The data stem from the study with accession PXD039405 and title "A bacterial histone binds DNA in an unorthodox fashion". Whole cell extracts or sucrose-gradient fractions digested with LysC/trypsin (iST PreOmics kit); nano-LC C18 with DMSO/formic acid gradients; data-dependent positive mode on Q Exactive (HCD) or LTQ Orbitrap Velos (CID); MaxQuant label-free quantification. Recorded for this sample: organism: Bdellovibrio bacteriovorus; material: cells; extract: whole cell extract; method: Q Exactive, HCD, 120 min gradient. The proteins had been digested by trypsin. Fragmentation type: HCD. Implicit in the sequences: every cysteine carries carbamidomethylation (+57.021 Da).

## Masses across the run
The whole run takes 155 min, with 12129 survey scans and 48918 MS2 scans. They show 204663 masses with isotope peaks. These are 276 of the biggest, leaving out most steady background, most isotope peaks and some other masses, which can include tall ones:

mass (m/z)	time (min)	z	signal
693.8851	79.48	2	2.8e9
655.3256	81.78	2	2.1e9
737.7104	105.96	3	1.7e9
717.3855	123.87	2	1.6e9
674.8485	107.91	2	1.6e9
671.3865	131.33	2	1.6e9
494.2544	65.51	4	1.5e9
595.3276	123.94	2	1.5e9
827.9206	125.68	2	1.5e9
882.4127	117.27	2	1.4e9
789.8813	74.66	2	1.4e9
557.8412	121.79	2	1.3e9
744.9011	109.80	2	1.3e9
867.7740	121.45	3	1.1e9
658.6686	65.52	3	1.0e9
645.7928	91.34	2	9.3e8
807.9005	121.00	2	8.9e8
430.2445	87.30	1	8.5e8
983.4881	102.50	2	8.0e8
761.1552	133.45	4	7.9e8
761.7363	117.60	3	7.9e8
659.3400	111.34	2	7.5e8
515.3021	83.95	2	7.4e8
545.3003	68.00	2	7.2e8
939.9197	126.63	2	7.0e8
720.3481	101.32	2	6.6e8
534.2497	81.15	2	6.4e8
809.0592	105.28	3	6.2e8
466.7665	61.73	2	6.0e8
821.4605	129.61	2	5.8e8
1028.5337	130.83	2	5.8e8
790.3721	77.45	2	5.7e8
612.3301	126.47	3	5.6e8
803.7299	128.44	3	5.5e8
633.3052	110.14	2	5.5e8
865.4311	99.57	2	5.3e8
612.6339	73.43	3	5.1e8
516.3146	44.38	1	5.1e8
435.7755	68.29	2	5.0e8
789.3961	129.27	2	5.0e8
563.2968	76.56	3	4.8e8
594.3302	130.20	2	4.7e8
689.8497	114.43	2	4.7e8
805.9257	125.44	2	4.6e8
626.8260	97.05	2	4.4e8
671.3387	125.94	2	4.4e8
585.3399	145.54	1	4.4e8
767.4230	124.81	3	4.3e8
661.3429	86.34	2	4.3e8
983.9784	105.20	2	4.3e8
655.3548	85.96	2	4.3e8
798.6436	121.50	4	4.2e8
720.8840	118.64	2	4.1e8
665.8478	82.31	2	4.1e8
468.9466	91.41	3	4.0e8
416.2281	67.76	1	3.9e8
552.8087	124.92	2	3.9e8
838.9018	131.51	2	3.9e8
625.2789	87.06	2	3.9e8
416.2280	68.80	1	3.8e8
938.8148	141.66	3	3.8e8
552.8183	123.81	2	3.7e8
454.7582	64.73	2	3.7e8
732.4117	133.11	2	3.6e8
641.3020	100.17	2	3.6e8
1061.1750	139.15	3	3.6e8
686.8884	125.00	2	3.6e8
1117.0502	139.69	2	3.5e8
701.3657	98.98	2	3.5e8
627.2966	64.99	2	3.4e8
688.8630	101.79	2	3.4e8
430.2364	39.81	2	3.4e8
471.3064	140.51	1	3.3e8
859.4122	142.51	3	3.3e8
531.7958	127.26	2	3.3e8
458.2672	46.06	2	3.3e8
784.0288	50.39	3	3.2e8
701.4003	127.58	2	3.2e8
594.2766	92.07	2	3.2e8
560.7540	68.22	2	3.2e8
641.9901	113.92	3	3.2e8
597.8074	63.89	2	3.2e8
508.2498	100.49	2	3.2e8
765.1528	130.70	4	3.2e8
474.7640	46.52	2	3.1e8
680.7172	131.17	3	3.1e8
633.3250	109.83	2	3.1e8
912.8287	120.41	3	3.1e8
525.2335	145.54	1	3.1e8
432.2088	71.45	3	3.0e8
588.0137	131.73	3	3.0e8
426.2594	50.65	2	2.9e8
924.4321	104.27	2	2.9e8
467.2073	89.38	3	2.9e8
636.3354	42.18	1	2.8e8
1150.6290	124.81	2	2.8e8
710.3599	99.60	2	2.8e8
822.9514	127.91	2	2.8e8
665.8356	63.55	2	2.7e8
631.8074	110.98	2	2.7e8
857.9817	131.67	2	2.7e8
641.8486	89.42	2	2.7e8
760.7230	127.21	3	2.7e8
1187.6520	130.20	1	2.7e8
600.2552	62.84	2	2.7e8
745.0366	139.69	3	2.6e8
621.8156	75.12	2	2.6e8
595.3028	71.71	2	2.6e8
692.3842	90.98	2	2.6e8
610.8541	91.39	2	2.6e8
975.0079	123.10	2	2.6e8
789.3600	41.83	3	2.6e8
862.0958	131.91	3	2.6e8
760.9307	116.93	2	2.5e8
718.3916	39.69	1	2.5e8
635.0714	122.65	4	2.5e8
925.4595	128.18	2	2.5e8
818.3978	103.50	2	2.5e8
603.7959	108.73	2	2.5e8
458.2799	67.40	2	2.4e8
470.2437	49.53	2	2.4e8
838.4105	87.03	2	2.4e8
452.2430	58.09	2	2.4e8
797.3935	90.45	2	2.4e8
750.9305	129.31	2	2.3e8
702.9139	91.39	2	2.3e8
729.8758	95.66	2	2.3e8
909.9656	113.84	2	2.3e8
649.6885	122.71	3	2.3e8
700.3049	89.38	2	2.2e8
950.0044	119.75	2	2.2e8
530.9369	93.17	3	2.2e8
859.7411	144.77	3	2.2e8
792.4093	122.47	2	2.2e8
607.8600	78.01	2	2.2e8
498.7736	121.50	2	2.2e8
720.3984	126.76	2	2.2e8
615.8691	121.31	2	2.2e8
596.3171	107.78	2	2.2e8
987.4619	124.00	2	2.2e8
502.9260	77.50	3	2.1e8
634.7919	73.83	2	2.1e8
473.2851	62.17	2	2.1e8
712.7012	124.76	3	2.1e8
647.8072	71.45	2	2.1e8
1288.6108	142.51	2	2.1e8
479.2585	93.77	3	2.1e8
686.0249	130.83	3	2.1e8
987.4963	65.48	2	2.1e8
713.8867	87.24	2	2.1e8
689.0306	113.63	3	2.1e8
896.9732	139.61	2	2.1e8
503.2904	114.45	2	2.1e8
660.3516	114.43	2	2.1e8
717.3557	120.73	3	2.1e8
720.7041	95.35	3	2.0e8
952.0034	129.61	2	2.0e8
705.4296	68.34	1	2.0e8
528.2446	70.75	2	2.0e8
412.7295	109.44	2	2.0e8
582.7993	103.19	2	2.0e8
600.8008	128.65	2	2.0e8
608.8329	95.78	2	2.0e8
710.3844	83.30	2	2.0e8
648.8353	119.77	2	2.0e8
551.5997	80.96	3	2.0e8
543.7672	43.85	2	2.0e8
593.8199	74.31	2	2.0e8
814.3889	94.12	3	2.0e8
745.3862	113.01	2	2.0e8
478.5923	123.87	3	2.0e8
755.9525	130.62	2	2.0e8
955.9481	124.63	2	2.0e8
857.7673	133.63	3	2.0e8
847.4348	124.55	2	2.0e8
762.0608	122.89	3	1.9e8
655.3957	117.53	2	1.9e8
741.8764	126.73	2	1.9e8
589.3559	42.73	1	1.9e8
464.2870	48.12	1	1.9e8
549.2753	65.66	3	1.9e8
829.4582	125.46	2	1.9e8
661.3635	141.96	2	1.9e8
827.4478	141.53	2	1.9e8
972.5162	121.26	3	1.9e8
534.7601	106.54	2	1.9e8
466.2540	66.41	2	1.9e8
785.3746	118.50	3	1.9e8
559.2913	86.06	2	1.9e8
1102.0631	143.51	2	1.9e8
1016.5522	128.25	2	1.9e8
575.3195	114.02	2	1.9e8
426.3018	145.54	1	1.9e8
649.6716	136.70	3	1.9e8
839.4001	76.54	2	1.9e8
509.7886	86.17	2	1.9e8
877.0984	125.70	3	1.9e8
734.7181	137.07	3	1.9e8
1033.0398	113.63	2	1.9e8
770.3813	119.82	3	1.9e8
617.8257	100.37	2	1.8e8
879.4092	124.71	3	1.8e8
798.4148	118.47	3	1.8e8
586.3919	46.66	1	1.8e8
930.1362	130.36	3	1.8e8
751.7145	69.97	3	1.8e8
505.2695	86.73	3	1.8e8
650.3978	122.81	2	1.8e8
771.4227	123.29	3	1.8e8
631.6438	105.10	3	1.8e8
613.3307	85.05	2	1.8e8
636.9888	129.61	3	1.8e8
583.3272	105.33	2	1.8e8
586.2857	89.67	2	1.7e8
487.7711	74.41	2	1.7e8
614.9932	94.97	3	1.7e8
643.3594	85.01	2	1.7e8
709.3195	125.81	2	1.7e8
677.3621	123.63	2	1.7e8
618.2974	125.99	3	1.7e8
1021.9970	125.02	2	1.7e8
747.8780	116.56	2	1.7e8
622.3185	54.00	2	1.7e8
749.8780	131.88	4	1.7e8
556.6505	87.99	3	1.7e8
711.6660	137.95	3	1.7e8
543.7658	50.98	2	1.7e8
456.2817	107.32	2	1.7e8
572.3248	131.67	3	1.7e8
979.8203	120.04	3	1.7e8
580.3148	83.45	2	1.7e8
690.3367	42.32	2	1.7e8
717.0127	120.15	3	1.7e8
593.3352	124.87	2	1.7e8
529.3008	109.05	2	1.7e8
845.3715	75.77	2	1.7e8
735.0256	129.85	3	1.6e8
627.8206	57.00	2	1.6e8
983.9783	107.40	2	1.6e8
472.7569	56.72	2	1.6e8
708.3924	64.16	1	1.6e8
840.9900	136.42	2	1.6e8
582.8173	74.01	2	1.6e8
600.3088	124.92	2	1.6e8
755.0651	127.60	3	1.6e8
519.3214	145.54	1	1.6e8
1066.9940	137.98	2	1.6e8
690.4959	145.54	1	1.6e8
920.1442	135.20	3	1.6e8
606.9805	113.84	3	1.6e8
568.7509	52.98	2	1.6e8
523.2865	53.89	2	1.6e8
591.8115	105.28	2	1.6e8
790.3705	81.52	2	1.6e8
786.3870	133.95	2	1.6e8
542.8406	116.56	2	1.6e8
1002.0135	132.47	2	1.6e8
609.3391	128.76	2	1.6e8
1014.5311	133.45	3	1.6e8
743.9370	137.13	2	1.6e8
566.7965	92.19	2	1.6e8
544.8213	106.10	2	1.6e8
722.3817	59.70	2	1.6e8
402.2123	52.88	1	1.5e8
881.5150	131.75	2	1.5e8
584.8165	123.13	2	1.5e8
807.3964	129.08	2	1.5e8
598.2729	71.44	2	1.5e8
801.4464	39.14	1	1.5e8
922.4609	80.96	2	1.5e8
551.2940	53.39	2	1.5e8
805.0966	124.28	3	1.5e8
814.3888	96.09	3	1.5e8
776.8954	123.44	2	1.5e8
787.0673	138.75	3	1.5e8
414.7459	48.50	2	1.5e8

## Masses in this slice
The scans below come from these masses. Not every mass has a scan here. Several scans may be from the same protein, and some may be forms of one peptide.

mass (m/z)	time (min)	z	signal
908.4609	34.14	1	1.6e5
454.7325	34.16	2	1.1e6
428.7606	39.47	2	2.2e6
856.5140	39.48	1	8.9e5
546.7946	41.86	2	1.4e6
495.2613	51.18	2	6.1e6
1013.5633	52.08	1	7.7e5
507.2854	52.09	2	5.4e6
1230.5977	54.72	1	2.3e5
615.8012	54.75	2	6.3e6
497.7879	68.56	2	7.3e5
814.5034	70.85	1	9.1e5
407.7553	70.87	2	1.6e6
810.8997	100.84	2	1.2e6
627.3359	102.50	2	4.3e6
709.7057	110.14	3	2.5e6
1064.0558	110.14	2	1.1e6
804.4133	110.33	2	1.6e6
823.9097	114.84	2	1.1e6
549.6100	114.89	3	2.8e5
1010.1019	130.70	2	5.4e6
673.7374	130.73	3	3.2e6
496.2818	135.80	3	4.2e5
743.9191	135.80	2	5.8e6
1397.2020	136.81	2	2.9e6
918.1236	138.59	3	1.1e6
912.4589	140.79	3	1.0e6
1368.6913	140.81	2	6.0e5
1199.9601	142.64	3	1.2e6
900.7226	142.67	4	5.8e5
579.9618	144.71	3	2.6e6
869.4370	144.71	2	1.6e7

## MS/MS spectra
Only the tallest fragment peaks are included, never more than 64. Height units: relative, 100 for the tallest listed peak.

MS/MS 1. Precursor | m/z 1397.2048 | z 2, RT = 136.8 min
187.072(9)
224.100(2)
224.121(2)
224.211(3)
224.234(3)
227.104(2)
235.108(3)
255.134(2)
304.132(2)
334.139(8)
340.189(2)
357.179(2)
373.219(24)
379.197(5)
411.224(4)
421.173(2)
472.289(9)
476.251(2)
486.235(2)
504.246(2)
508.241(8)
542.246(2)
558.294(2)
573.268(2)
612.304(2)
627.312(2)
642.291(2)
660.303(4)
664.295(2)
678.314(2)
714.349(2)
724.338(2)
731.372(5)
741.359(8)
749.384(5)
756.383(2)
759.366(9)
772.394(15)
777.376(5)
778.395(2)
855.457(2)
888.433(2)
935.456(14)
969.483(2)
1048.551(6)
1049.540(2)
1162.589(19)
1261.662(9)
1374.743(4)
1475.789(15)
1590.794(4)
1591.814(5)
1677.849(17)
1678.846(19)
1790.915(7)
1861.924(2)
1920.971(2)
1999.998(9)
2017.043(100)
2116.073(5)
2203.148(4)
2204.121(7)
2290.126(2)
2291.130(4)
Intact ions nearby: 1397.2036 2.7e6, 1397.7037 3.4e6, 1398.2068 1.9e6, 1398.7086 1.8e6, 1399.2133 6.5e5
Suggested sequence: GLGEFSSVPEISDTLVNLYGNEVPTR
Assignment confidence: confident, 99%
Source protein: Efflux transporter (nolG, Q6MIU0)
Peak identities: 187.072 (internal-GE) | 227.104 (internal-PE) | 235.108 (internal-FS) | 334.139 (internal-GEF) | 340.189 (internal-PEI) | 357.179 (b4+) | 373.219 (y3+) | 421.173 (internal-GEFS) | 472.289 (y4+) | 476.251 (a5+) | 486.235 (b5-H2O+) | 504.246 (b5+) | 542.246 (internal-PEISD) | 573.268 (b6-H2O+) | 660.303 (b7-H2O+) | 678.314 (b7+) | 749.384 (a8+) | 759.366 (b8-H2O+) | 772.394 (y7+) | 777.376 (b8+) | 935.456 (y8+) | 1048.551 (y9+) | 1049.540 (y19-H2O++) | 1162.589 (y10+) | 1261.662 (y11+) | 1374.743 (y12+) | 1475.789 (y13+) | 1590.794 (y14+) | 1677.849 (y15+) | 1678.846 (y15+ isotope) | 1790.915 (y16+) | 1999.998 (y18-NH3+) | 2017.043 (y18+) | 2116.073 (y19+) | 2203.148 (y20+) | 2290.126 (y21+) | 2291.130 (y21+ isotope)

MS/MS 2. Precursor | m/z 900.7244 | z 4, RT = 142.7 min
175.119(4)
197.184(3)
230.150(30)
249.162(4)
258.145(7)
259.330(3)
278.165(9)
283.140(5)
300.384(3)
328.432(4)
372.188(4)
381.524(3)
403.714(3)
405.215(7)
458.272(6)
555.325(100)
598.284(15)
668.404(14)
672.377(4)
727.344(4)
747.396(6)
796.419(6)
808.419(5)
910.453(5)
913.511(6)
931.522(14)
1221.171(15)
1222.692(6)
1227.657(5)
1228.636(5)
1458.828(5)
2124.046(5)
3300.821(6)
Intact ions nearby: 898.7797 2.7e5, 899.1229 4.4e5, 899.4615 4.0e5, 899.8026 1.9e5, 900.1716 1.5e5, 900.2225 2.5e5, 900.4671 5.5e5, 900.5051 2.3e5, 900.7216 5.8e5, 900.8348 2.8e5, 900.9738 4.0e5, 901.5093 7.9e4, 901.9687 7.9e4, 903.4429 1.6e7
Suggested sequence: YIQITAGLAPGAGLSDVVNSAVAAMSTGENALPPSVR with an M+2 precursor
Assignment confidence: tentative, 55%
Could also be: other (tentative, 45%)
Source protein: Efflux transporter (nolG, Q6MIU0), if the peptide is right
Peak identities: 175.119 (y1+) | 249.162 (a2+) | 258.145 (internal-GLS) | 278.165 (y5++) | 283.140 (internal-PGAG) | 372.188 (internal-VNSA) | 405.215 (b3+) | 458.272 (y4+) | 555.325 (y5+) | 668.404 (y6+) | 672.377 (b6-H2O+) | 747.396 (b7+) | 913.511 (b9-H2O+) | 931.522 (b9+)

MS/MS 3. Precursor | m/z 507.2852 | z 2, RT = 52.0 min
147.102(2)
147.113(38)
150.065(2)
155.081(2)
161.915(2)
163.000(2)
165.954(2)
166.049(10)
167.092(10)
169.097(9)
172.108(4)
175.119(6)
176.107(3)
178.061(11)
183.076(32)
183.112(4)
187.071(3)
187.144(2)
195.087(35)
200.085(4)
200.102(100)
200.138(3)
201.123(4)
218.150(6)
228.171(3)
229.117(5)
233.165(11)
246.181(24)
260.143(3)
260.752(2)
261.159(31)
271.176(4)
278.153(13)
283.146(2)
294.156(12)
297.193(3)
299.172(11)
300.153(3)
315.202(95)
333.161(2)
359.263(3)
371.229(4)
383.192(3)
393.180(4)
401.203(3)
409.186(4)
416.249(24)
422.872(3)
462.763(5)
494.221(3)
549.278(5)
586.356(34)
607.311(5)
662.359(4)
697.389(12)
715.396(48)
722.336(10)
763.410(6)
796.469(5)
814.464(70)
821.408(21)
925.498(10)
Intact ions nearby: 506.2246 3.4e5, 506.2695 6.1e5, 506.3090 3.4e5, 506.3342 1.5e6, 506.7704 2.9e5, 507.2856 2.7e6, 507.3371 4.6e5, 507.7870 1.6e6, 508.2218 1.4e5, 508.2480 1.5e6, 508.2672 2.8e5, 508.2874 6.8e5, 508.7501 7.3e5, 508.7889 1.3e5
Suggested sequence: AQVEGLTPAK
Assignment confidence: confident, 99%
Source protein: Efflux transporter (nolG, Q6MIU0)
Peak identities: 147.113 (y1+) | 169.097 (internal-PA) | 172.108 (a2+) | 183.076 (b2-NH3+) | 187.071 (internal-EG) | 200.102 (b2+) | 200.138 (y2-H2O+) | 201.123 (y2-NH3+) | 218.150 (y2+) | 229.117 (internal-VE) | 271.176 (a3+) | 297.193 (y3-H2O+) | 299.172 (b3+) | 300.153 (internal-EGL) | 315.202 (y3+) | 401.203 (internal-EGLT) | 416.249 (y4+) | 462.763 (y9-H2O++) | 586.356 (y6+) | 697.389 (y7-H2O+) | 715.396 (y7+) | 814.464 (y8+) | 925.498 (y9-NH3+)
Probably mixed in: GHVDLTDMK, 2+, precursor 508.25. Ions: 195.087 (b2+) | 278.153 (y2+) | 294.156 (b3+) | 393.180 (y3+) | 607.311 (y5+) | 722.336 (y6+) | 821.408 (y7+)

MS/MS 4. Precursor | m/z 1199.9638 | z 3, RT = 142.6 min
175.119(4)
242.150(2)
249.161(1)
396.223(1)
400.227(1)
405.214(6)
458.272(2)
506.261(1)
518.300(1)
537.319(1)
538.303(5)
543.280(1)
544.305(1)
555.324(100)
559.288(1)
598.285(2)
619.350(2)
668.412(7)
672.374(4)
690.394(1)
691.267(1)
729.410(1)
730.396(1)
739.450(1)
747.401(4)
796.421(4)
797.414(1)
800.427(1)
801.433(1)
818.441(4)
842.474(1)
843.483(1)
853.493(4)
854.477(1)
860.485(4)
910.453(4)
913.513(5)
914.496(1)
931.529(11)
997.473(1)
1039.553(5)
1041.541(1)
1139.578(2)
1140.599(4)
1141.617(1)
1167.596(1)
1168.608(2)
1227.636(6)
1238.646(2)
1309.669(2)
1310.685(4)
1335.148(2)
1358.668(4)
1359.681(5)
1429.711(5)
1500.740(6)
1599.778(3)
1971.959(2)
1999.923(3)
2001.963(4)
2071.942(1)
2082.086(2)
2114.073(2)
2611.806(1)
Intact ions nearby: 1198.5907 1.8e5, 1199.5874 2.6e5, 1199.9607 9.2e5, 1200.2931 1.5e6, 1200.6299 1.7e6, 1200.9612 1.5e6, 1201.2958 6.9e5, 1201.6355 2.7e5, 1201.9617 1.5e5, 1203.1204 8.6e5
Suggested sequence: YIQITAGLAPGAGLSDVVNSAVAAMSTGENALPPSVR
Assignment confidence: confident, 99%
Source protein: Efflux transporter (nolG, Q6MIU0)
Peak identities: 175.119 (y1+) | 242.150 (internal-IQ) | 249.161 (a2+) | 396.223 (internal-NALP) | 405.214 (b3+) | 458.272 (y4+) | 518.300 (b4+) | 537.319 (y5-H2O+) | 538.303 (y5-NH3+) | 555.324 (y5+) | 619.350 (b5+) | 668.412 (y6+) | 672.374 (b6-H2O+) | 690.394 (b6+) | 739.450 (y7+) | 747.401 (b7+) | 800.427 (y16++) | 842.474 (b8-H2O+) | 843.483 (b8-H2O+ isotope) | 853.493 (y8+) | 860.485 (b8+) | 913.513 (b9-H2O+) | 914.496 (b9-NH3+) | 931.529 (b9+) | 1039.553 (y10+) | 1140.599 (y11+) | 1227.636 (y12+) | 1358.668 (y13+) | 1359.681 (y13+ isotope) | 1429.711 (y14+) | 1500.740 (y15+)

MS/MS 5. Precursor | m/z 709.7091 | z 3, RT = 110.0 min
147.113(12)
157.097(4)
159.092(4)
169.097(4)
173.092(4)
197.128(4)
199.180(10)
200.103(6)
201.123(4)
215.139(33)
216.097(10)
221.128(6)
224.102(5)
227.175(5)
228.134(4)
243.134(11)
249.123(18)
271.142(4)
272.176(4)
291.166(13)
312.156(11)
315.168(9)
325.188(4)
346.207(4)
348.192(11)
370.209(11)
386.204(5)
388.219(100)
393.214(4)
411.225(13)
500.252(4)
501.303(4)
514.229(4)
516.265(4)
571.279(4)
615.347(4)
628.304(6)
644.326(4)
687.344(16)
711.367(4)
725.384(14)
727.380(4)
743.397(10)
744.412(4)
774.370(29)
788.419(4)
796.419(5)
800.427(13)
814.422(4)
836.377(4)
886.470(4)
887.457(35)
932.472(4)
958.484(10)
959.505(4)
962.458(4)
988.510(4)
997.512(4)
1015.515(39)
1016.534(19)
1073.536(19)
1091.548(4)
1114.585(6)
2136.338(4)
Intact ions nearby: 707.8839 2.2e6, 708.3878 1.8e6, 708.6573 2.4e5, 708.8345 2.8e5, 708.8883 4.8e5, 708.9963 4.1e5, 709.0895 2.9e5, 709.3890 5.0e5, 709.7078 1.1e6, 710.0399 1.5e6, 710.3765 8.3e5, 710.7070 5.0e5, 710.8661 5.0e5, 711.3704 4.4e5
Suggested sequence: EISVSQVAAQVGASGQNIPSGK
Assignment confidence: confident, 99%
Source protein: Efflux transporter (nolG, Q6MIU0)
Peak identities: 147.113 (y1+) | 157.097 (internal-VG) | 200.103 (internal-AQ) | 201.123 (internal-IS) | 215.139 (a2+) | 216.097 (internal-SQ) | 228.134 (internal-QV) | 243.134 (b2+) | 271.142 (internal-AAQ) | 291.166 (y3+) | 312.156 (b3-H2O+) | 315.168 (internal-VSQ) | 325.188 (internal-NIP) | 370.209 (y4-H2O+) | 386.204 (internal-SQVA) | 388.219 (y4+) | 411.225 (b4-H2O+) | 501.303 (y5+) | 516.265 (b5+) | 615.347 (y6+) | 644.326 (b6+) | 725.384 (b7-H2O+) | 743.397 (b7+) | 796.419 (b8-H2O+) | 800.427 (y8+) | 814.422 (b8+) | 887.457 (y9+) | 997.512 (y11-H2O+) | 1015.515 (y11+) | 1114.585 (y12+)

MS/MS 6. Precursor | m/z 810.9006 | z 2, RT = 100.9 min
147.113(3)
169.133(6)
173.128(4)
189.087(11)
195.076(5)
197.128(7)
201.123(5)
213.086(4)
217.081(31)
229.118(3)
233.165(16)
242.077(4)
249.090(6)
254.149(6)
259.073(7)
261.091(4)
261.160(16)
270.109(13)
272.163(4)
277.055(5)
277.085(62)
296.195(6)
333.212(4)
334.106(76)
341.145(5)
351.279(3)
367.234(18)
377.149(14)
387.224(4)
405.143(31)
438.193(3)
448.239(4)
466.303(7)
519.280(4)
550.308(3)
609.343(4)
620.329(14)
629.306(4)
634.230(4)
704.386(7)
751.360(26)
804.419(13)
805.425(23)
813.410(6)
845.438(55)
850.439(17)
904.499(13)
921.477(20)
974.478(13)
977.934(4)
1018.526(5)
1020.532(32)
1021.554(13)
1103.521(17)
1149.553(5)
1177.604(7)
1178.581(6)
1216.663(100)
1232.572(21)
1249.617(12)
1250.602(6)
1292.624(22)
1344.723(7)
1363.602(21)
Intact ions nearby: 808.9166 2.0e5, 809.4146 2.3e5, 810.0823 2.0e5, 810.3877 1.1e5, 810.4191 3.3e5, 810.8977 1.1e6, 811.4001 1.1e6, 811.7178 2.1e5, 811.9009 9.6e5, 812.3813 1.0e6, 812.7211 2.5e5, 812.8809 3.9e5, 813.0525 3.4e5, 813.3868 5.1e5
Suggested sequence: M[Oxidation]EGAPVVAVMTDASVK
Assignment confidence: confident, 99%
Source protein: Efflux transporter (nolG, Q6MIU0)
Peak identities: 147.113 (y1+) | 169.133 (internal-PV-CO) | 189.087 (internal-TD-CO) | 197.128 (internal-PV) | 213.086 (b2-CH4SO+) | 217.081 (internal-TD) | 249.090 (a2+) | 259.073 (b2-H2O+) | 270.109 (b3-CH4SO+) | 277.085 (b2+) | 296.195 (internal-PVV) | 333.212 (y3+) | 334.106 (b3+) | 341.145 (b4-CH4SO+) | 367.234 (internal-APVV) | 377.149 (a4+) | 387.224 (y4-NH3+) | 405.143 (b4+) | 466.303 (internal-PVVAV) | 519.280 (y5+) | 620.329 (y6+) | 751.360 (y7+) | 850.439 (y8+) | 921.477 (y9+) | 1020.532 (y10+) | 1216.663 (y12+) | 1344.723 (y14+)

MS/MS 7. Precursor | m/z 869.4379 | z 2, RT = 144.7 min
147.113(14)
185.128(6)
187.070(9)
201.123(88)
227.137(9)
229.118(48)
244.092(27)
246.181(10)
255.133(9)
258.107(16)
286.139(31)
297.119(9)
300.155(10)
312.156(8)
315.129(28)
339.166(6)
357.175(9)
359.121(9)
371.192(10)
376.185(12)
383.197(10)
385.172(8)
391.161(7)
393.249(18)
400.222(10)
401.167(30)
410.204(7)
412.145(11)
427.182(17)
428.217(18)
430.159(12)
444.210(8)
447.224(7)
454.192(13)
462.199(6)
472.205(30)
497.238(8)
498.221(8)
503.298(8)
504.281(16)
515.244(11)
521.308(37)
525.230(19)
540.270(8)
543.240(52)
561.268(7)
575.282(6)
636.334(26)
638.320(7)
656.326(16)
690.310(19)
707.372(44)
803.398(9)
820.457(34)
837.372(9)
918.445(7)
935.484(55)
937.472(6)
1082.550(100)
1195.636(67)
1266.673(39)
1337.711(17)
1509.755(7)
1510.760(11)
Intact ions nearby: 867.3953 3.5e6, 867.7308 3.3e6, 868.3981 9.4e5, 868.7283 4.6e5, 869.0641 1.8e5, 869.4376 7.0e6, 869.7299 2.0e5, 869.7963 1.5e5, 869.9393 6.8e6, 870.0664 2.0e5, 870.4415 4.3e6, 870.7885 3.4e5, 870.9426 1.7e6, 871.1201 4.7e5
Suggested sequence: DLGDAALFDIADQFVK
Assignment confidence: confident, 99%
Source protein: Efflux transporter (nolG, Q6MIU0)
Peak identities: 147.113 (y1+) | 185.128 (internal-AL) | 187.070 (internal-DA) | 201.123 (a2+) | 229.118 (b2+) | 244.092 (internal-DQ) | 246.181 (y2+) | 258.107 (internal-DAA) | 286.139 (b3+) | 300.155 (internal-DIA) | 315.129 (internal-ADQ) | 357.175 (internal-LGDA) | 371.192 (internal-DAAL) | 376.185 (internal-LFD) | 391.161 (internal-DQF) | 393.249 (y3+) | 401.167 (b4+) | 428.217 (internal-IADQ) | 444.210 (a5+) | 447.224 (internal-ALFD) | 454.192 (b5-H2O+) | 462.199 (internal-ADQF) | 472.205 (b5+) | 503.298 (y4-H2O+) | 504.281 (y4-NH3+) | 515.244 (a6+) | 521.308 (y4+) | 525.230 (b6-H2O+) | 543.240 (b6+) | 636.334 (y5+) | 638.320 (b7-H2O+) | 656.326 (b7+) | 707.372 (y6+) | 803.398 (b8+) | 820.457 (y7+) | 935.484 (y8+) | 1082.550 (y9+) | 1195.636 (y10+) | 1266.673 (y11+) | 1337.711 (y12+) | 1509.755 (y14+) | 1510.760 (y14+ isotope)

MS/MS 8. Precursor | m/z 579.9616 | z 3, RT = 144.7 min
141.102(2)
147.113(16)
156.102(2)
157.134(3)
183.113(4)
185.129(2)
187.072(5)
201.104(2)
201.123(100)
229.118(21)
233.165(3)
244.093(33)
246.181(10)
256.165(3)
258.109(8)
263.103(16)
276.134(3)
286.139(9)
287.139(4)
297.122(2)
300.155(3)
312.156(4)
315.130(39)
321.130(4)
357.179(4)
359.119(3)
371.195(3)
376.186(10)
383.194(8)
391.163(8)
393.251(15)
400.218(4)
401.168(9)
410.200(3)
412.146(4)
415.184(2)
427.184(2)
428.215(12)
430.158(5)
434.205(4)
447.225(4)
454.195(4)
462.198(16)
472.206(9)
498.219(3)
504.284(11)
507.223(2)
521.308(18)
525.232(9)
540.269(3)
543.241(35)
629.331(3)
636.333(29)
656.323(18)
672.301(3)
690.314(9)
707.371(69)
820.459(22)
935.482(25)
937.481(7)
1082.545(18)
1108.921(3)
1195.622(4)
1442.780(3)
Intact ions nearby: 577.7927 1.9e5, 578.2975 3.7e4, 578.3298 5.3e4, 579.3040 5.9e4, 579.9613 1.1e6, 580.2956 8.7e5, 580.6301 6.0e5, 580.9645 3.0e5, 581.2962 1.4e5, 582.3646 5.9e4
Same neutral mass as scan 7, in a different charge state and at about the same time. Recurring here: that scan's y3+, y4+, y5+, y6+, y7+, y8+, y9+ and y10+.
Suggested sequence: DLGDAALFDIADQFVK
Assignment confidence: confident, 99%
Source protein: Efflux transporter (nolG, Q6MIU0)
Peak identities: 147.113 (y1+) | 157.134 (internal-AL-CO) | 185.129 (internal-AL) | 187.072 (internal-DA) | 201.123 (a2+) | 229.118 (b2+) | 244.093 (internal-DQ) | 246.181 (y2+) | 256.165 (internal-AAL) | 258.109 (internal-DAA) | 263.103 (internal-FD) | 276.134 (internal-QF) | 286.139 (b3+) | 300.155 (internal-DIA) | 315.130 (internal-ADQ) | 357.179 (internal-LGDA) | 371.195 (internal-DAAL) | 376.186 (internal-LFD) | 391.163 (internal-DQF) | 393.251 (y3+) | 401.168 (b4+) | 415.184 (internal-DIAD) | 428.215 (internal-IADQ) | 447.225 (internal-ALFD) | 454.195 (b5-H2O+) | 462.198 (internal-ADQF) | 472.206 (b5+) | 504.284 (y4-NH3+) | 521.308 (y4+) | 525.232 (b6-H2O+) | 543.241 (b6+) | 636.333 (y5+) | 656.323 (b7+) | 707.371 (y6+) | 820.459 (y7+) | 935.482 (y8+) | 1082.545 (y9+) | 1195.622 (y10+)

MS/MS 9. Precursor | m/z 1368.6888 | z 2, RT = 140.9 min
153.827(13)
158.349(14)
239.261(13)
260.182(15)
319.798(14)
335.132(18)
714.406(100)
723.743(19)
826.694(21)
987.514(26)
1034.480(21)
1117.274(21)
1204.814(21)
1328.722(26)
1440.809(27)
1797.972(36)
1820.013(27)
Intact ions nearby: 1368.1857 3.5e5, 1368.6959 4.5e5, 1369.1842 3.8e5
Suggested sequence: YDATGGMGGQPFILNIISADPVELEK with an M+1 precursor
Assignment confidence: tentative, 60%
Could also be: other (tentative, 40%)
Source protein: Efflux transporter (nolG, Q6MIU0), if the peptide is right
Peak identities: 714.406 (y6+) | 987.514 (y9+) | 1440.809 (y13+) | 1797.972 (y16+)

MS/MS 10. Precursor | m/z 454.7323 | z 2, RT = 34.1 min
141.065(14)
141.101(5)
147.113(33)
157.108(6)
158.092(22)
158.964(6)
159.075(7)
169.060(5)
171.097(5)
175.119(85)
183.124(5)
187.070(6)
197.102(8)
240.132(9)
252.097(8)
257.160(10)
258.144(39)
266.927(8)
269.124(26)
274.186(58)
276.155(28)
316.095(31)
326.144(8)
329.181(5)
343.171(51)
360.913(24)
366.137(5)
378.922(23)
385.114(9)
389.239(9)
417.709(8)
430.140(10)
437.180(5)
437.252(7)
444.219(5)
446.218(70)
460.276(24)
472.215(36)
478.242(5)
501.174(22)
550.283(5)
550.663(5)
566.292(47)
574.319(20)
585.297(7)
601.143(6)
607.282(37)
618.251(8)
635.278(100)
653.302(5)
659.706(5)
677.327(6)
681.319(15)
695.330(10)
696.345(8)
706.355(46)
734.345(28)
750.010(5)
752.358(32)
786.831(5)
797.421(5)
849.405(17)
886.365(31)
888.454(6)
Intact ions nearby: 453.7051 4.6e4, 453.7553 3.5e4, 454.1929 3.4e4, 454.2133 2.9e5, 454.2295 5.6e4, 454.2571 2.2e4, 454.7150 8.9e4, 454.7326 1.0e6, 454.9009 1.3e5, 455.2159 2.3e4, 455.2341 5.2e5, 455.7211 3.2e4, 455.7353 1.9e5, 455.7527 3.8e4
Suggested sequence: GREYEVR
Assignment confidence: fairly confident, 90%
Source protein: Efflux transporter (nolG, Q6MIU0)
Peak identities: 157.108 (y1-H2O+) | 158.092 (y1-NH3+) | 175.119 (y1+) | 197.102 (b2-NH3+) | 257.160 (y2-NH3+) | 274.186 (y2+) | 326.144 (b3-NH3+) | 343.171 (b3+) | 417.709 (y6-NH3++) | 446.218 (precursor-NH3++) | 566.292 (y4+) | 607.282 (a5+) | 618.251 (b5-NH3+) | 635.278 (b5+) | 677.327 (y5-H2O+) | 695.330 (y5+) | 706.355 (a6+) | 734.345 (b6+)

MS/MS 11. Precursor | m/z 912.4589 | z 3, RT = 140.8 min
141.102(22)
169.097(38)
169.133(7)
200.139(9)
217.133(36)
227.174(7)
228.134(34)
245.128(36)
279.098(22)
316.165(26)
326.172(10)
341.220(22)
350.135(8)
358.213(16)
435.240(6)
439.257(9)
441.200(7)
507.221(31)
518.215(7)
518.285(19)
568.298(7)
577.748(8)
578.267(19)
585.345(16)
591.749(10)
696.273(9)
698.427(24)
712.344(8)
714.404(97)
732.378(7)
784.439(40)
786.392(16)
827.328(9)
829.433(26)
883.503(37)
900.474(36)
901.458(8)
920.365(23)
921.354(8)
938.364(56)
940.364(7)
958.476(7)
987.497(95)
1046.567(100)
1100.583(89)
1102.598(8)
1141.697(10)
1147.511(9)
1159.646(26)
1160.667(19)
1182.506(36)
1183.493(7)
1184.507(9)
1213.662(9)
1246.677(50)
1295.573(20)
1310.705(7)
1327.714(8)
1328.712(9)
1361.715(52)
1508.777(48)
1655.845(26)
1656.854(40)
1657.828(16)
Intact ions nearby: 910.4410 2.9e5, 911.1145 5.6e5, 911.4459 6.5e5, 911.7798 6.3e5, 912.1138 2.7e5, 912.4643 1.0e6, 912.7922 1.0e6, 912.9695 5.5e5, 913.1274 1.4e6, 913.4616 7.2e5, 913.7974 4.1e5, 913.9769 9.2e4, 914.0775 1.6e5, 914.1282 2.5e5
Suggested sequence: YDATGGMGGQPFILNIISADPVELEK
Assignment confidence: confident, 99%
Source protein: Efflux transporter (nolG, Q6MIU0)
Peak identities: 279.098 (b2+) | 326.172 (internal-PVE) | 341.220 (internal-ILN) | 350.135 (b3+) | 358.213 (internal-PFI) | 439.257 (internal-PVEL) | 441.200 (internal-DPVE) | 518.285 (y4+) | 568.298 (internal-PVELE) | 696.273 (b7+) | 698.427 (internal-PFILNI) | 714.404 (y6+) | 829.433 (y7+) | 900.474 (y8+) | 920.365 (b10-H2O+) | 921.354 (b10-NH3+) | 938.364 (b10+) | 987.497 (y9+) | 1100.583 (y10+) | 1182.506 (b12+) | 1213.662 (y11+) | 1295.573 (b13+) | 1310.705 (y12-NH3+) | 1327.714 (y12+) | 1328.712 (y12+ isotope)

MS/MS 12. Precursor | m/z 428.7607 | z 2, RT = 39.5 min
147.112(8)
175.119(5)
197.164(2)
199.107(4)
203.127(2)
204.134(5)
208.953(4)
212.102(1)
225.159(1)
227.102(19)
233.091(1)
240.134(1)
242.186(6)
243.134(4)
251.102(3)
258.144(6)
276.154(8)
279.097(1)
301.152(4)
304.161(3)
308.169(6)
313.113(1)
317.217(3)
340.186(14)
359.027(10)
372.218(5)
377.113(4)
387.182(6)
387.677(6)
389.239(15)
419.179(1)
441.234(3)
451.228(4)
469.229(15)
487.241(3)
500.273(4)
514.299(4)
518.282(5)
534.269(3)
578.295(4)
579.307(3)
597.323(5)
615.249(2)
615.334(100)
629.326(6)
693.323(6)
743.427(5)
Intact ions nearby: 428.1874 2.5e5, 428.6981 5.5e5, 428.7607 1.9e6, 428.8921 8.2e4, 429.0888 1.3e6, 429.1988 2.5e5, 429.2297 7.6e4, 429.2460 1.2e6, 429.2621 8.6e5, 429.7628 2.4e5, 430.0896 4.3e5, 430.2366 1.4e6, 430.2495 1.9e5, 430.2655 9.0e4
Suggested sequence: IKPELEK
Assignment confidence: confident, 99%
Source protein: Efflux transporter (nolG, Q6MIU0)
Peak identities: 147.112 (y1+) | 199.107 (internal-PE-CO) | 225.159 (b2-NH3+) | 227.102 (internal-PE) | 242.186 (b2+) | 243.134 (internal-EL) | 258.144 (y2-H2O+) | 276.154 (y2+) | 308.169 (y5++) | 340.186 (internal-PEL) | 372.218 (y6++) | 389.239 (y3+) | 469.229 (internal-PELE) | 500.273 (y4-H2O+) | 518.282 (y4+) | 597.323 (y5-H2O+) | 615.334 (y5+) | 743.427 (y6+)

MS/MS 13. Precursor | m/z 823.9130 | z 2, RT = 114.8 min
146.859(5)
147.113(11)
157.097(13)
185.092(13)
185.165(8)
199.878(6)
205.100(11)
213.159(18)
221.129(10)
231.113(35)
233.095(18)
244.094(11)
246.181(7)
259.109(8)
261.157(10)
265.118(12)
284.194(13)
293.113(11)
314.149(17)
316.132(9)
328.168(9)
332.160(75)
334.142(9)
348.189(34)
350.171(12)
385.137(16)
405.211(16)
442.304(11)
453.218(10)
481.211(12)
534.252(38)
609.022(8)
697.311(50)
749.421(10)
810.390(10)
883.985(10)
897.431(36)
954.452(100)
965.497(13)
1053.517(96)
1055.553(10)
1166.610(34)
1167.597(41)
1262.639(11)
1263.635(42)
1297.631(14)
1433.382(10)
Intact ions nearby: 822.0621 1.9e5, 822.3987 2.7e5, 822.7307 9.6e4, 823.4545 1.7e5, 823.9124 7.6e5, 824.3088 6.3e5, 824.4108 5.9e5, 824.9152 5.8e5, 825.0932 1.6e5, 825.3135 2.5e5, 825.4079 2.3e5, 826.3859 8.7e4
Suggested sequence: FTTMIVGSLYGESNK
Assignment confidence: fairly confident, 90%
Source protein: Efflux transporter (nolG, Q6MIU0)
Peak identities: 147.113 (y1+) | 157.097 (internal-VG) | 185.165 (internal-IV-CO) | 205.100 (internal-TM-CO) | 213.159 (internal-IV) | 221.129 (a2+) | 231.113 (b2-H2O+) | 233.095 (internal-TM) | 261.157 (y2+) | 316.132 (internal-TTM-H2O) | 332.160 (b3-H2O+) | 334.142 (internal-TTM) | 348.189 (y3+) | 350.171 (b3+) | 453.218 (a4+) | 481.211 (b4+) | 534.252 (y5+) | 697.311 (y6+) | 810.390 (y7+) | 897.431 (y8+) | 954.452 (y9+) | 1053.517 (y10+) | 1166.610 (y11+) | 1297.631 (y12+)

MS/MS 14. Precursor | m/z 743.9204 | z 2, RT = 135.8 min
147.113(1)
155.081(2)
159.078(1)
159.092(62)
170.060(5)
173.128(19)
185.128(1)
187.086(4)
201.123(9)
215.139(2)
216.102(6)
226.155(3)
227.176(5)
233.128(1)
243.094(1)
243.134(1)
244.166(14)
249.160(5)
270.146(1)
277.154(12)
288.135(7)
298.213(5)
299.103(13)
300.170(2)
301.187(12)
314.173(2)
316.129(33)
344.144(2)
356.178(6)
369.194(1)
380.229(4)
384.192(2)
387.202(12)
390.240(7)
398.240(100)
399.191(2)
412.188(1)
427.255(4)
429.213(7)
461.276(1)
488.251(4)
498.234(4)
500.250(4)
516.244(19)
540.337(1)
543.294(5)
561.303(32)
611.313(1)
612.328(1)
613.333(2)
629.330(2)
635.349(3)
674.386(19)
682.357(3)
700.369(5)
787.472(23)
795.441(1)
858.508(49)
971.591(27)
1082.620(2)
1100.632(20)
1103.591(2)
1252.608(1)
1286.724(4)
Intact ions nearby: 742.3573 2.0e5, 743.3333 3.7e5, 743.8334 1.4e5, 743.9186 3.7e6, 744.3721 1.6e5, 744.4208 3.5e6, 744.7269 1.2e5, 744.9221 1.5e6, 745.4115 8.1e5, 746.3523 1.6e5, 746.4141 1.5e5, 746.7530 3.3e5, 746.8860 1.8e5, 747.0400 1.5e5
Suggested sequence: SLWEIALLYPGPK
Assignment confidence: confident, 99%
Source protein: Serine acetyltransferase (cysE, Q6MIN7)
Peak identities: 147.113 (y1+) | 155.081 (internal-PG) | 159.092 (imm(W)) | 173.128 (a2+) | 185.128 (internal-IA) | 201.123 (b2+) | 215.139 (internal-EI-CO) | 226.155 (y2-H2O+) | 227.176 (internal-LL) | 243.134 (internal-EI) | 244.166 (y2+) | 249.160 (internal-LY-CO) | 277.154 (internal-LY) | 288.135 (internal-WE-CO) | 298.213 (internal-IAL) | 300.170 (internal-LW) | 301.187 (y3+) | 314.173 (internal-EIA) | 316.129 (internal-WE) | 369.194 (b3-H2O+) | 380.229 (y4-H2O+) | 387.202 (b3+) | 390.240 (internal-LLY) | 398.240 (y4+) | 427.255 (internal-EIAL) | 429.213 (internal-LWE) | 461.276 (internal-ALLY) | 488.251 (a4+) | 498.234 (b4-H2O+) | 500.250 (internal-WEIA) | 516.244 (b4+) | 561.303 (y5+) | 611.313 (b5-H2O+) | 629.330 (b5+) | 635.349 (y11-NH3++) | 674.386 (y6+) | 682.357 (b6-H2O+) | 700.369 (b6+) | 787.472 (y7+) | 795.441 (b7-H2O+) | 858.508 (y8+) | 971.591 (y9+) | 1082.620 (y10-H2O+) | 1100.632 (y10+) | 1286.724 (y11+)

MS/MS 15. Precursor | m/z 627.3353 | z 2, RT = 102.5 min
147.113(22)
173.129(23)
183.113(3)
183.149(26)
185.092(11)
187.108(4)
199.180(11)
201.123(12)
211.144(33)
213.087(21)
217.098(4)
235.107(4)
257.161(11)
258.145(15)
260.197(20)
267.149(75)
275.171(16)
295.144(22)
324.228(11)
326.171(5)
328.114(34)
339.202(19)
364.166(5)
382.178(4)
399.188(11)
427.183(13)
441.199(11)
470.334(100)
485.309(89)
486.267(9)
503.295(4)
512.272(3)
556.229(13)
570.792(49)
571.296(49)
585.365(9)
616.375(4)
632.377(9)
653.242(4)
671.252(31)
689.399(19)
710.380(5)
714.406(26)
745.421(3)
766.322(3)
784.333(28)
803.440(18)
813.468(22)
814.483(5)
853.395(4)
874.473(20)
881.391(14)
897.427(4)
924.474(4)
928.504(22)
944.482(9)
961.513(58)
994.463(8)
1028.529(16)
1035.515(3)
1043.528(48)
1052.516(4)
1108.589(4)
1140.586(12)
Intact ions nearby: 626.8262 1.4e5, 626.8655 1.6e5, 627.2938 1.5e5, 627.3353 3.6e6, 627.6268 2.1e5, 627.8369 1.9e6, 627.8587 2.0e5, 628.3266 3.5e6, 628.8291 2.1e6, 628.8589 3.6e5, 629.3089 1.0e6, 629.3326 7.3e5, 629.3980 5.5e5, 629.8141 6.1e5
Suggested sequence: LPDDVEDPLIK
Assignment confidence: confident, 99%
Source protein: Efflux transporter (nolG, Q6MIU0)
Peak identities: 147.113 (y1+) | 183.149 (a2+) | 211.144 (b2+) | 260.197 (y2+) | 324.228 (internal-PLI) | 326.171 (b3+) | 328.114 (internal-PDD) | 427.183 (internal-PDDV) | 441.199 (b4+) | 470.334 (y4+) | 556.229 (internal-PDDVE) | 570.792 (y10++) | 571.296 (y10++ isotope) | 585.365 (y5+) | 671.252 (internal-PDDVED) | 714.406 (y6+) | 766.322 (b7-H2O+) | 784.333 (b7+) | 813.468 (y7+) | 853.395 (a8+) | 881.391 (b8+) | 928.504 (y8+) | 994.463 (b9+) | 1043.528 (y9+) | 1140.586 (y10+)

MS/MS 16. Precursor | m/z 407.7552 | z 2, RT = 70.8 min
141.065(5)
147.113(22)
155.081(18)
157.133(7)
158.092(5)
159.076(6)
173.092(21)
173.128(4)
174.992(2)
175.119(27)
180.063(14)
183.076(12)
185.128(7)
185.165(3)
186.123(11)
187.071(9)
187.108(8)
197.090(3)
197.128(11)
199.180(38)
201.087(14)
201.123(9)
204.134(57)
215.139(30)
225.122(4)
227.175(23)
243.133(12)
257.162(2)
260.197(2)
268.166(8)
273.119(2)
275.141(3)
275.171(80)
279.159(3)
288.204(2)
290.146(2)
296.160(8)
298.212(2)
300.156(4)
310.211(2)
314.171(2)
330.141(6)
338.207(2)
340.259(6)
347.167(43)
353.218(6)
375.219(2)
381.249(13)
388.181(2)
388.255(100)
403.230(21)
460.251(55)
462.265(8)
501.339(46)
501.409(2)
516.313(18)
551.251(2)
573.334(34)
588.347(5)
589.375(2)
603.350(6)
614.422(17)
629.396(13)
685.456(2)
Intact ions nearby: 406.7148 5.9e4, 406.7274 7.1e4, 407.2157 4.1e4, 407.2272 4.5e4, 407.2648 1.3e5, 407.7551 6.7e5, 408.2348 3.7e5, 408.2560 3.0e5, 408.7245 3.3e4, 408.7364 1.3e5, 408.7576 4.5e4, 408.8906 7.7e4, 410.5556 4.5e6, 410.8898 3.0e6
Suggested sequence: EALILAGK
Assignment confidence: confident, 99%
Source protein: Efflux transporter (nolG, Q6MIU0)
Peak identities: 147.113 (y1+) | 157.133 (internal-AL-CO) | 173.092 (a2+) | 183.076 (b2-H2O+) | 185.128 (internal-AL) | 186.123 (y2-H2O+) | 187.108 (y2-NH3+) | 199.180 (internal-LI-CO) | 201.087 (b2+) | 204.134 (y2+) | 227.175 (internal-LI) | 257.162 (y3-H2O+) | 275.171 (y3+) | 296.160 (b3-H2O+) | 298.212 (internal-ALI) | 314.171 (b3+) | 340.259 (internal-LIL) | 388.255 (y4+) | 501.339 (y5+) | 614.422 (y6+) | 685.456 (y7+)

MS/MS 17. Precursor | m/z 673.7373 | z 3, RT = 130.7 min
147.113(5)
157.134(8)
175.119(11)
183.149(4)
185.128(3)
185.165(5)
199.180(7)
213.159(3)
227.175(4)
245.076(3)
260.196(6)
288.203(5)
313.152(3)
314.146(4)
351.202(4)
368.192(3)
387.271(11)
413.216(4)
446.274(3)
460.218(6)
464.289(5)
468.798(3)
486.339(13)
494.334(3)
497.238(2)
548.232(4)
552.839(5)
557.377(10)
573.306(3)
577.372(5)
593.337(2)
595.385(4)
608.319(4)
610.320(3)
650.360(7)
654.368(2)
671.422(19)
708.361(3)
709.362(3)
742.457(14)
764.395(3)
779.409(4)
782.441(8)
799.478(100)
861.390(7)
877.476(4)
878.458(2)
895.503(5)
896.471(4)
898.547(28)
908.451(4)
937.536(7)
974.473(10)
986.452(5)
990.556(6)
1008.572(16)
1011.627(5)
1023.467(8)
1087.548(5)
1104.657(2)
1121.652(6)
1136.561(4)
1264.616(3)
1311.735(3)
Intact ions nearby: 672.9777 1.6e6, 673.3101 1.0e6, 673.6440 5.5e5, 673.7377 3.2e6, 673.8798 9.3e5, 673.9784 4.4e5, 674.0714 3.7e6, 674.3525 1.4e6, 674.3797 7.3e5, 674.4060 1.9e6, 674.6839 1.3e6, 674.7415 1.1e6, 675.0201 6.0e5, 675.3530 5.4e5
Suggested sequence: ILGPITIGDGALVGANAVVIR
Assignment confidence: confident, 99%
Source protein: Serine acetyltransferase (cysE, Q6MIN7)
Peak identities: 157.134 (internal-AL-CO) | 175.119 (y1+) | 185.128 (internal-AL) | 185.165 (internal-LV-CO) | 199.180 (a2+) | 213.159 (internal-LV) | 227.175 (b2+) | 288.203 (y2+) | 314.146 (internal-GANA) | 387.271 (y3+) | 486.339 (y4+) | 494.334 (b5+) | 557.377 (y5+) | 577.372 (b6-H2O+) | 595.385 (b6+) | 671.422 (y6+) | 742.457 (y7+) | 799.478 (y8+) | 898.547 (y9+) | 937.536 (b10+) | 990.556 (b11-H2O+) | 1008.572 (b11+) | 1011.627 (y10+) | 1121.652 (b12+) | 1311.735 (y14+)

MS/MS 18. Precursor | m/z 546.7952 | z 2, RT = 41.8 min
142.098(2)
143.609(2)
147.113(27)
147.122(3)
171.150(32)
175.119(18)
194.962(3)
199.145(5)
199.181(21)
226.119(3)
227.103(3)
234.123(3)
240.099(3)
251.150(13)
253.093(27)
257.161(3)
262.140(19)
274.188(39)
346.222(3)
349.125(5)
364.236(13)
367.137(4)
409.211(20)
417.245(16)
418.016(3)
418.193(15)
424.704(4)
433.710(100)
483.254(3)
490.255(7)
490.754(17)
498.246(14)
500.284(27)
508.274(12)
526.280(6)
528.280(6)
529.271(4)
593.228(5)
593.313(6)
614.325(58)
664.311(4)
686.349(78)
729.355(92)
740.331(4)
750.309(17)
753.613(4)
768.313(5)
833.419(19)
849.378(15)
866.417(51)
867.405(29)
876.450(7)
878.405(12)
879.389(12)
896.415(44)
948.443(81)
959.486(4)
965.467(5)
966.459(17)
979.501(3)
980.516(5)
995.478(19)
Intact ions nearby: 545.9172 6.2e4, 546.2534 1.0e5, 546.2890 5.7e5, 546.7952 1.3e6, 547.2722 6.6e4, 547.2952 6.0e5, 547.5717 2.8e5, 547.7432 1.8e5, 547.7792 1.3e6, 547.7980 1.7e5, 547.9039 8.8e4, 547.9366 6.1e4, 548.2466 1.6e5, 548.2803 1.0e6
Suggested sequence: ILHDNPEVR
Assignment confidence: confident, 99%
Source protein: Efflux transporter (nolG, Q6MIU0)
Peak identities: 175.119 (y1+) | 199.181 (a2+) | 227.103 (internal-PE) | 251.150 (internal-LH) | 253.093 (internal-HD) | 257.161 (y2-NH3+) | 274.188 (y2+) | 346.222 (b3-H2O+) | 364.236 (b3+) | 367.137 (internal-HDN) | 424.704 (y7-H2O++) | 433.710 (y7++) | 483.254 (y4-NH3+) | 490.255 (y8++) | 500.284 (y4+) | 593.313 (b5+) | 614.325 (y5+) | 729.355 (y6+) | 849.378 (y7-NH3+) | 866.417 (y7+) | 979.501 (y8+)

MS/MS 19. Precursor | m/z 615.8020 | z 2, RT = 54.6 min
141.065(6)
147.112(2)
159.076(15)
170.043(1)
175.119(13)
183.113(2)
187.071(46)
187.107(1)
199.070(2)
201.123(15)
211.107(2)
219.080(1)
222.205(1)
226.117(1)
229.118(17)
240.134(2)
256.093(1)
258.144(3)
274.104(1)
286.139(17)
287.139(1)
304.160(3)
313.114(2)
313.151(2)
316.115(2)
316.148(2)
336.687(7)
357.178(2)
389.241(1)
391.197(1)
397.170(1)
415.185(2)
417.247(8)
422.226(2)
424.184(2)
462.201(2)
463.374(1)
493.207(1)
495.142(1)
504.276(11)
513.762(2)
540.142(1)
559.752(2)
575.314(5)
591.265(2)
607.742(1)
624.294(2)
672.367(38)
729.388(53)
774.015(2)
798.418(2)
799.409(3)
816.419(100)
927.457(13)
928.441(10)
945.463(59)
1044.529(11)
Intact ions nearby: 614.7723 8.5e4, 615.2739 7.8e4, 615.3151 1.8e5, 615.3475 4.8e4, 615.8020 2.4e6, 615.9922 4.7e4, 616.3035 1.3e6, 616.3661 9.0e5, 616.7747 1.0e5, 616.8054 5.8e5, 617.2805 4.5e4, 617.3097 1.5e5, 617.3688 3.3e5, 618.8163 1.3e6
Suggested sequence: GEVESGPASIER
Assignment confidence: confident, 99%
Source protein: Efflux transporter (nolG, Q6MIU0)
Peak identities: 159.076 (a2+) | 175.119 (y1+) | 183.113 (internal-SI-H2O) | 187.071 (b2+) | 201.123 (internal-SI) | 211.107 (internal-EV-H2O) | 226.117 (internal-GPA) | 229.118 (internal-EV) | 256.093 (internal-ESG-H2O) | 258.144 (a3+) | 274.104 (internal-ESG) | 286.139 (b3+) | 304.160 (y2+) | 313.151 (internal-SGPA) | 316.148 (internal-VES) | 336.687 (y6++) | 397.170 (b4-H2O+) | 415.185 (b4+) | 417.247 (y3+) | 504.276 (y4+) | 513.762 (y10-H2O++) | 575.314 (y5+) | 672.367 (y6+) | 729.388 (y7+) | 816.419 (y8+) | 928.441 (y9-NH3+) | 945.463 (y9+) | 1044.529 (y10+)

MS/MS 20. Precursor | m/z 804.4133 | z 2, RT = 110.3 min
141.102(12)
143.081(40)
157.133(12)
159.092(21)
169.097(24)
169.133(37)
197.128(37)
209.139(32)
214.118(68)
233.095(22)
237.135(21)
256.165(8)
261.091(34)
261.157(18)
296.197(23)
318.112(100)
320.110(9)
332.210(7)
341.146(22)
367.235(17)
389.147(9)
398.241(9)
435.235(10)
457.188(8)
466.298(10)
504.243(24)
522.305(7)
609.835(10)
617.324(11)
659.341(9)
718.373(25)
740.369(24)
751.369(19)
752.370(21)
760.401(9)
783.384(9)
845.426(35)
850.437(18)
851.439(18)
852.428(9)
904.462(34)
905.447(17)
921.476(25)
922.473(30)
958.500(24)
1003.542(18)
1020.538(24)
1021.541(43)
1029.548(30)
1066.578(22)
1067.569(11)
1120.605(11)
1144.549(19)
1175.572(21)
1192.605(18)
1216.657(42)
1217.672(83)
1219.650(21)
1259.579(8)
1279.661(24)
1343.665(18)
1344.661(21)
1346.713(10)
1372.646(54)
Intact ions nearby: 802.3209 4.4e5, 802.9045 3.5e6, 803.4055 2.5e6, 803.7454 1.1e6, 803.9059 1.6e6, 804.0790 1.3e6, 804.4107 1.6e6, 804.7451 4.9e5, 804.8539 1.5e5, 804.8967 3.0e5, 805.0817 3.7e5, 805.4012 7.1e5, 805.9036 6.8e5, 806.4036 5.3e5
Suggested sequence: MEGAPVVAVMTDASVK with an M+3 precursor
Assignment confidence: fairly confident, 90%
Source protein: Efflux transporter (nolG, Q6MIU0)
Peak identities: 233.095 (a2+) | 261.091 (b2+) | 296.197 (internal-PVV) | 318.112 (b3+) | 367.235 (internal-APVV) | 389.147 (b4+) | 751.369 (y7+) | 752.370 (y7+ isotope) | 850.437 (y8+) | 851.439 (y8+ isotope) | 904.462 (y9-NH3+) | 921.476 (y9+) | 922.473 (y9+ isotope) | 1020.538 (y10+) | 1021.541 (y10+ isotope) | 1216.657 (y12+)

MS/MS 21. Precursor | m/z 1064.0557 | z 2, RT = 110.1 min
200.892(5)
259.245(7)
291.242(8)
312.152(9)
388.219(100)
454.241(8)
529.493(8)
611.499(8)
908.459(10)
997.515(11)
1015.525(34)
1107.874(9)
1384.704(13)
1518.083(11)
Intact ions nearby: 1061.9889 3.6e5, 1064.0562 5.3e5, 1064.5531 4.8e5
Suggested sequence: EISVSQVAAQVGASGQNIPSGK
Assignment confidence: tentative, 60%
Could also be: other (tentative, 40%)
Source protein: Efflux transporter (nolG, Q6MIU0), if the peptide is right
Peak identities: 312.152 (b3-H2O+) | 388.219 (y4+) | 997.515 (y11-H2O+) | 1015.525 (y11+) | 1384.704 (b15+)

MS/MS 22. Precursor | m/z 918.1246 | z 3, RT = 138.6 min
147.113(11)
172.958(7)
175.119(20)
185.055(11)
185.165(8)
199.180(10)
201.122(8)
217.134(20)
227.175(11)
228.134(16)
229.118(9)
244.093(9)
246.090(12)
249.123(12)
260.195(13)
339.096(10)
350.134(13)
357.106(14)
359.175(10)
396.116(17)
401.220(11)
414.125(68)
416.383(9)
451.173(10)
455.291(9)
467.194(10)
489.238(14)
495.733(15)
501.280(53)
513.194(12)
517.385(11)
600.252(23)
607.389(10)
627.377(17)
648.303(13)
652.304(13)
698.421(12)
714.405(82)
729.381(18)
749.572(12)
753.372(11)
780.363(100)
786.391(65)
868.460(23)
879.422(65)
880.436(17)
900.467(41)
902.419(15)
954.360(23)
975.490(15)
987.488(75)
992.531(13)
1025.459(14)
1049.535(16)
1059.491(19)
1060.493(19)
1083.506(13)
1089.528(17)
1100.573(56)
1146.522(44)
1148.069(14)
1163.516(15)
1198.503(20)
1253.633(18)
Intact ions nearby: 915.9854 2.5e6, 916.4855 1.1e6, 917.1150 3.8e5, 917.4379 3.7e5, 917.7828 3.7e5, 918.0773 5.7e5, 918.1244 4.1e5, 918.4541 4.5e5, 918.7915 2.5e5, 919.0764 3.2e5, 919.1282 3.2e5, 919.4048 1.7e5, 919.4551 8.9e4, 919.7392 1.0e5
Suggested sequence: YDATGGM[Oxidation]GGQPFILNIISADPVELEK with an M+1 precursor
Assignment confidence: fairly confident, 90%
Source protein: Efflux transporter (nolG, Q6MIU0)
Peak identities: 147.113 (y1+) | 350.134 (b3+) | 451.173 (b4+) | 698.421 (internal-PFILNI) | 714.405 (y6+) | 900.467 (y8+) | 954.360 (b10+) | 987.488 (y9+) | 1100.573 (y10+) | 1198.503 (b12+)

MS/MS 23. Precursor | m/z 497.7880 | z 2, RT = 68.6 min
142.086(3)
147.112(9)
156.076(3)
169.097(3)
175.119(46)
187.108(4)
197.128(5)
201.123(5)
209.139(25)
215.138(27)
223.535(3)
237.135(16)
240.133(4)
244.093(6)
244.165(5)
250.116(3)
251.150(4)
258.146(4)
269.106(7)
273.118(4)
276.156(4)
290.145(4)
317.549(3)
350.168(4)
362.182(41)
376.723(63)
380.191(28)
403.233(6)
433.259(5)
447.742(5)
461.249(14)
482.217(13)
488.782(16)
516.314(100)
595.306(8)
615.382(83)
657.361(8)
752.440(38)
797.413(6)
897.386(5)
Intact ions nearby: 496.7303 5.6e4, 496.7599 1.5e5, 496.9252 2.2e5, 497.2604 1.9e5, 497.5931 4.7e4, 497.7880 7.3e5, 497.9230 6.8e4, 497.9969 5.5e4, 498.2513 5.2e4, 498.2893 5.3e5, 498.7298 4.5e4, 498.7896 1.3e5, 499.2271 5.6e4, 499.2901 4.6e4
Suggested sequence: EIHVLLDR
Assignment confidence: fairly confident, 85%
Could also be: EIHVILDR (doubtful, 10%)
These differ only by I and L, which have the same mass.
Source protein: Efflux transporter (nolG, Q6MIU0)
Peak identities for the first candidate: 175.119 (y1+) | 209.139 (internal-HV-CO) | 215.138 (a2+) | 237.135 (internal-HV) | 240.133 (b4++) | 251.150 (internal-IH) | 273.118 (y2-NH3+) | 290.145 (y2+) | 362.182 (b3-H2O+) | 376.723 (y6++) | 380.191 (b3+) | 403.233 (y3+) | 433.259 (y7++) | 461.249 (b4-H2O+) | 488.782 (precursor-H2O++) | 516.314 (y4+) | 615.382 (y5+) | 752.440 (y6+)

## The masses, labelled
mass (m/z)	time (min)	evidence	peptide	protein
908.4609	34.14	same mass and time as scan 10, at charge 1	GREYEVR	nolG
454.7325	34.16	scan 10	GREYEVR	nolG
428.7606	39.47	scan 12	IKPELEK	nolG
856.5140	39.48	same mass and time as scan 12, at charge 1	IKPELEK	nolG
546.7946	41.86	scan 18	ILHDNPEVR	nolG
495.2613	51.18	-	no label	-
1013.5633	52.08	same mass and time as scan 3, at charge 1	AQVEGLTPAK	nolG
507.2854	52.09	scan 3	AQVEGLTPAK	nolG
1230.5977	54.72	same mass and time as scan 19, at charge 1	GEVESGPASIER	nolG
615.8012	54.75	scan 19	GEVESGPASIER	nolG
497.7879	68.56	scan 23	EIHVLLDR	nolG
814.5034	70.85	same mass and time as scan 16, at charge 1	EALILAGK	nolG
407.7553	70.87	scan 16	EALILAGK	nolG
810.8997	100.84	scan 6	M[Oxidation]EGAPVVAVMTDASVK	nolG
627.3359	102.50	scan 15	LPDDVEDPLIK	nolG
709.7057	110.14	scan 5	EISVSQVAAQVGASGQNIPSGK	nolG
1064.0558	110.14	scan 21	EISVSQVAAQVGASGQNIPSGK (uncertain)	nolG, if the peptide is right
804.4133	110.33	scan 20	MEGAPVVAVMTDASVK with an M+3 precursor	nolG
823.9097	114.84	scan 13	FTTMIVGSLYGESNK	nolG
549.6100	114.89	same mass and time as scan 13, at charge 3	FTTMIVGSLYGESNK	nolG
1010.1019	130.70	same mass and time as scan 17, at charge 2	ILGPITIGDGALVGANAVVIR	cysE
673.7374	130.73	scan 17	ILGPITIGDGALVGANAVVIR	cysE
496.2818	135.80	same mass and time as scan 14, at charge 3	SLWEIALLYPGPK	cysE
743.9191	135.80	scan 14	SLWEIALLYPGPK	cysE
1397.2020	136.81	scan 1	GLGEFSSVPEISDTLVNLYGNEVPTR	nolG
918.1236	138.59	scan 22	YDATGGM[Oxidation]GGQPFILNIISADPVELEK with an M+1 precursor	nolG
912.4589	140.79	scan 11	YDATGGMGGQPFILNIISADPVELEK	nolG
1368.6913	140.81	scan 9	YDATGGMGGQPFILNIISADPVELEK with an M+1 precursor (uncertain)	nolG, if the peptide is right
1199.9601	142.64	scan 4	YIQITAGLAPGAGLSDVVNSAVAAMSTGENALPPSVR	nolG
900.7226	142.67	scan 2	YIQITAGLAPGAGLSDVVNSAVAAMSTGENALPPSVR with an M+2 precursor (uncertain)	nolG, if the peptide is right
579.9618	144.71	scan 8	DLGDAALFDIADQFVK	nolG
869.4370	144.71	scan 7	DLGDAALFDIADQFVK	nolG

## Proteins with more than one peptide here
- Scans 1, 3, 4, 5, 6, 7, 8, 10, 11, 12, 13, 15, 16, 18, 19, 20, 22 and 23: 15 peptides of Efflux transporter (nolG, Q6MIU0). These scans cover residues 119-129, 147-162, 183-190, 197-218, 230-255, 307-329, 602-625, 667-692, 746-755, 760-766, 801-812, 818-854 and 959-966 of its 1070 residues. Scans 2, 9 and 21 may belong here too.
- Scans 14 and 17: 2 peptides of Serine acetyltransferase (cysE, Q6MIN7). These scans cover residues 21-33 and 132-152 of its 168 residues.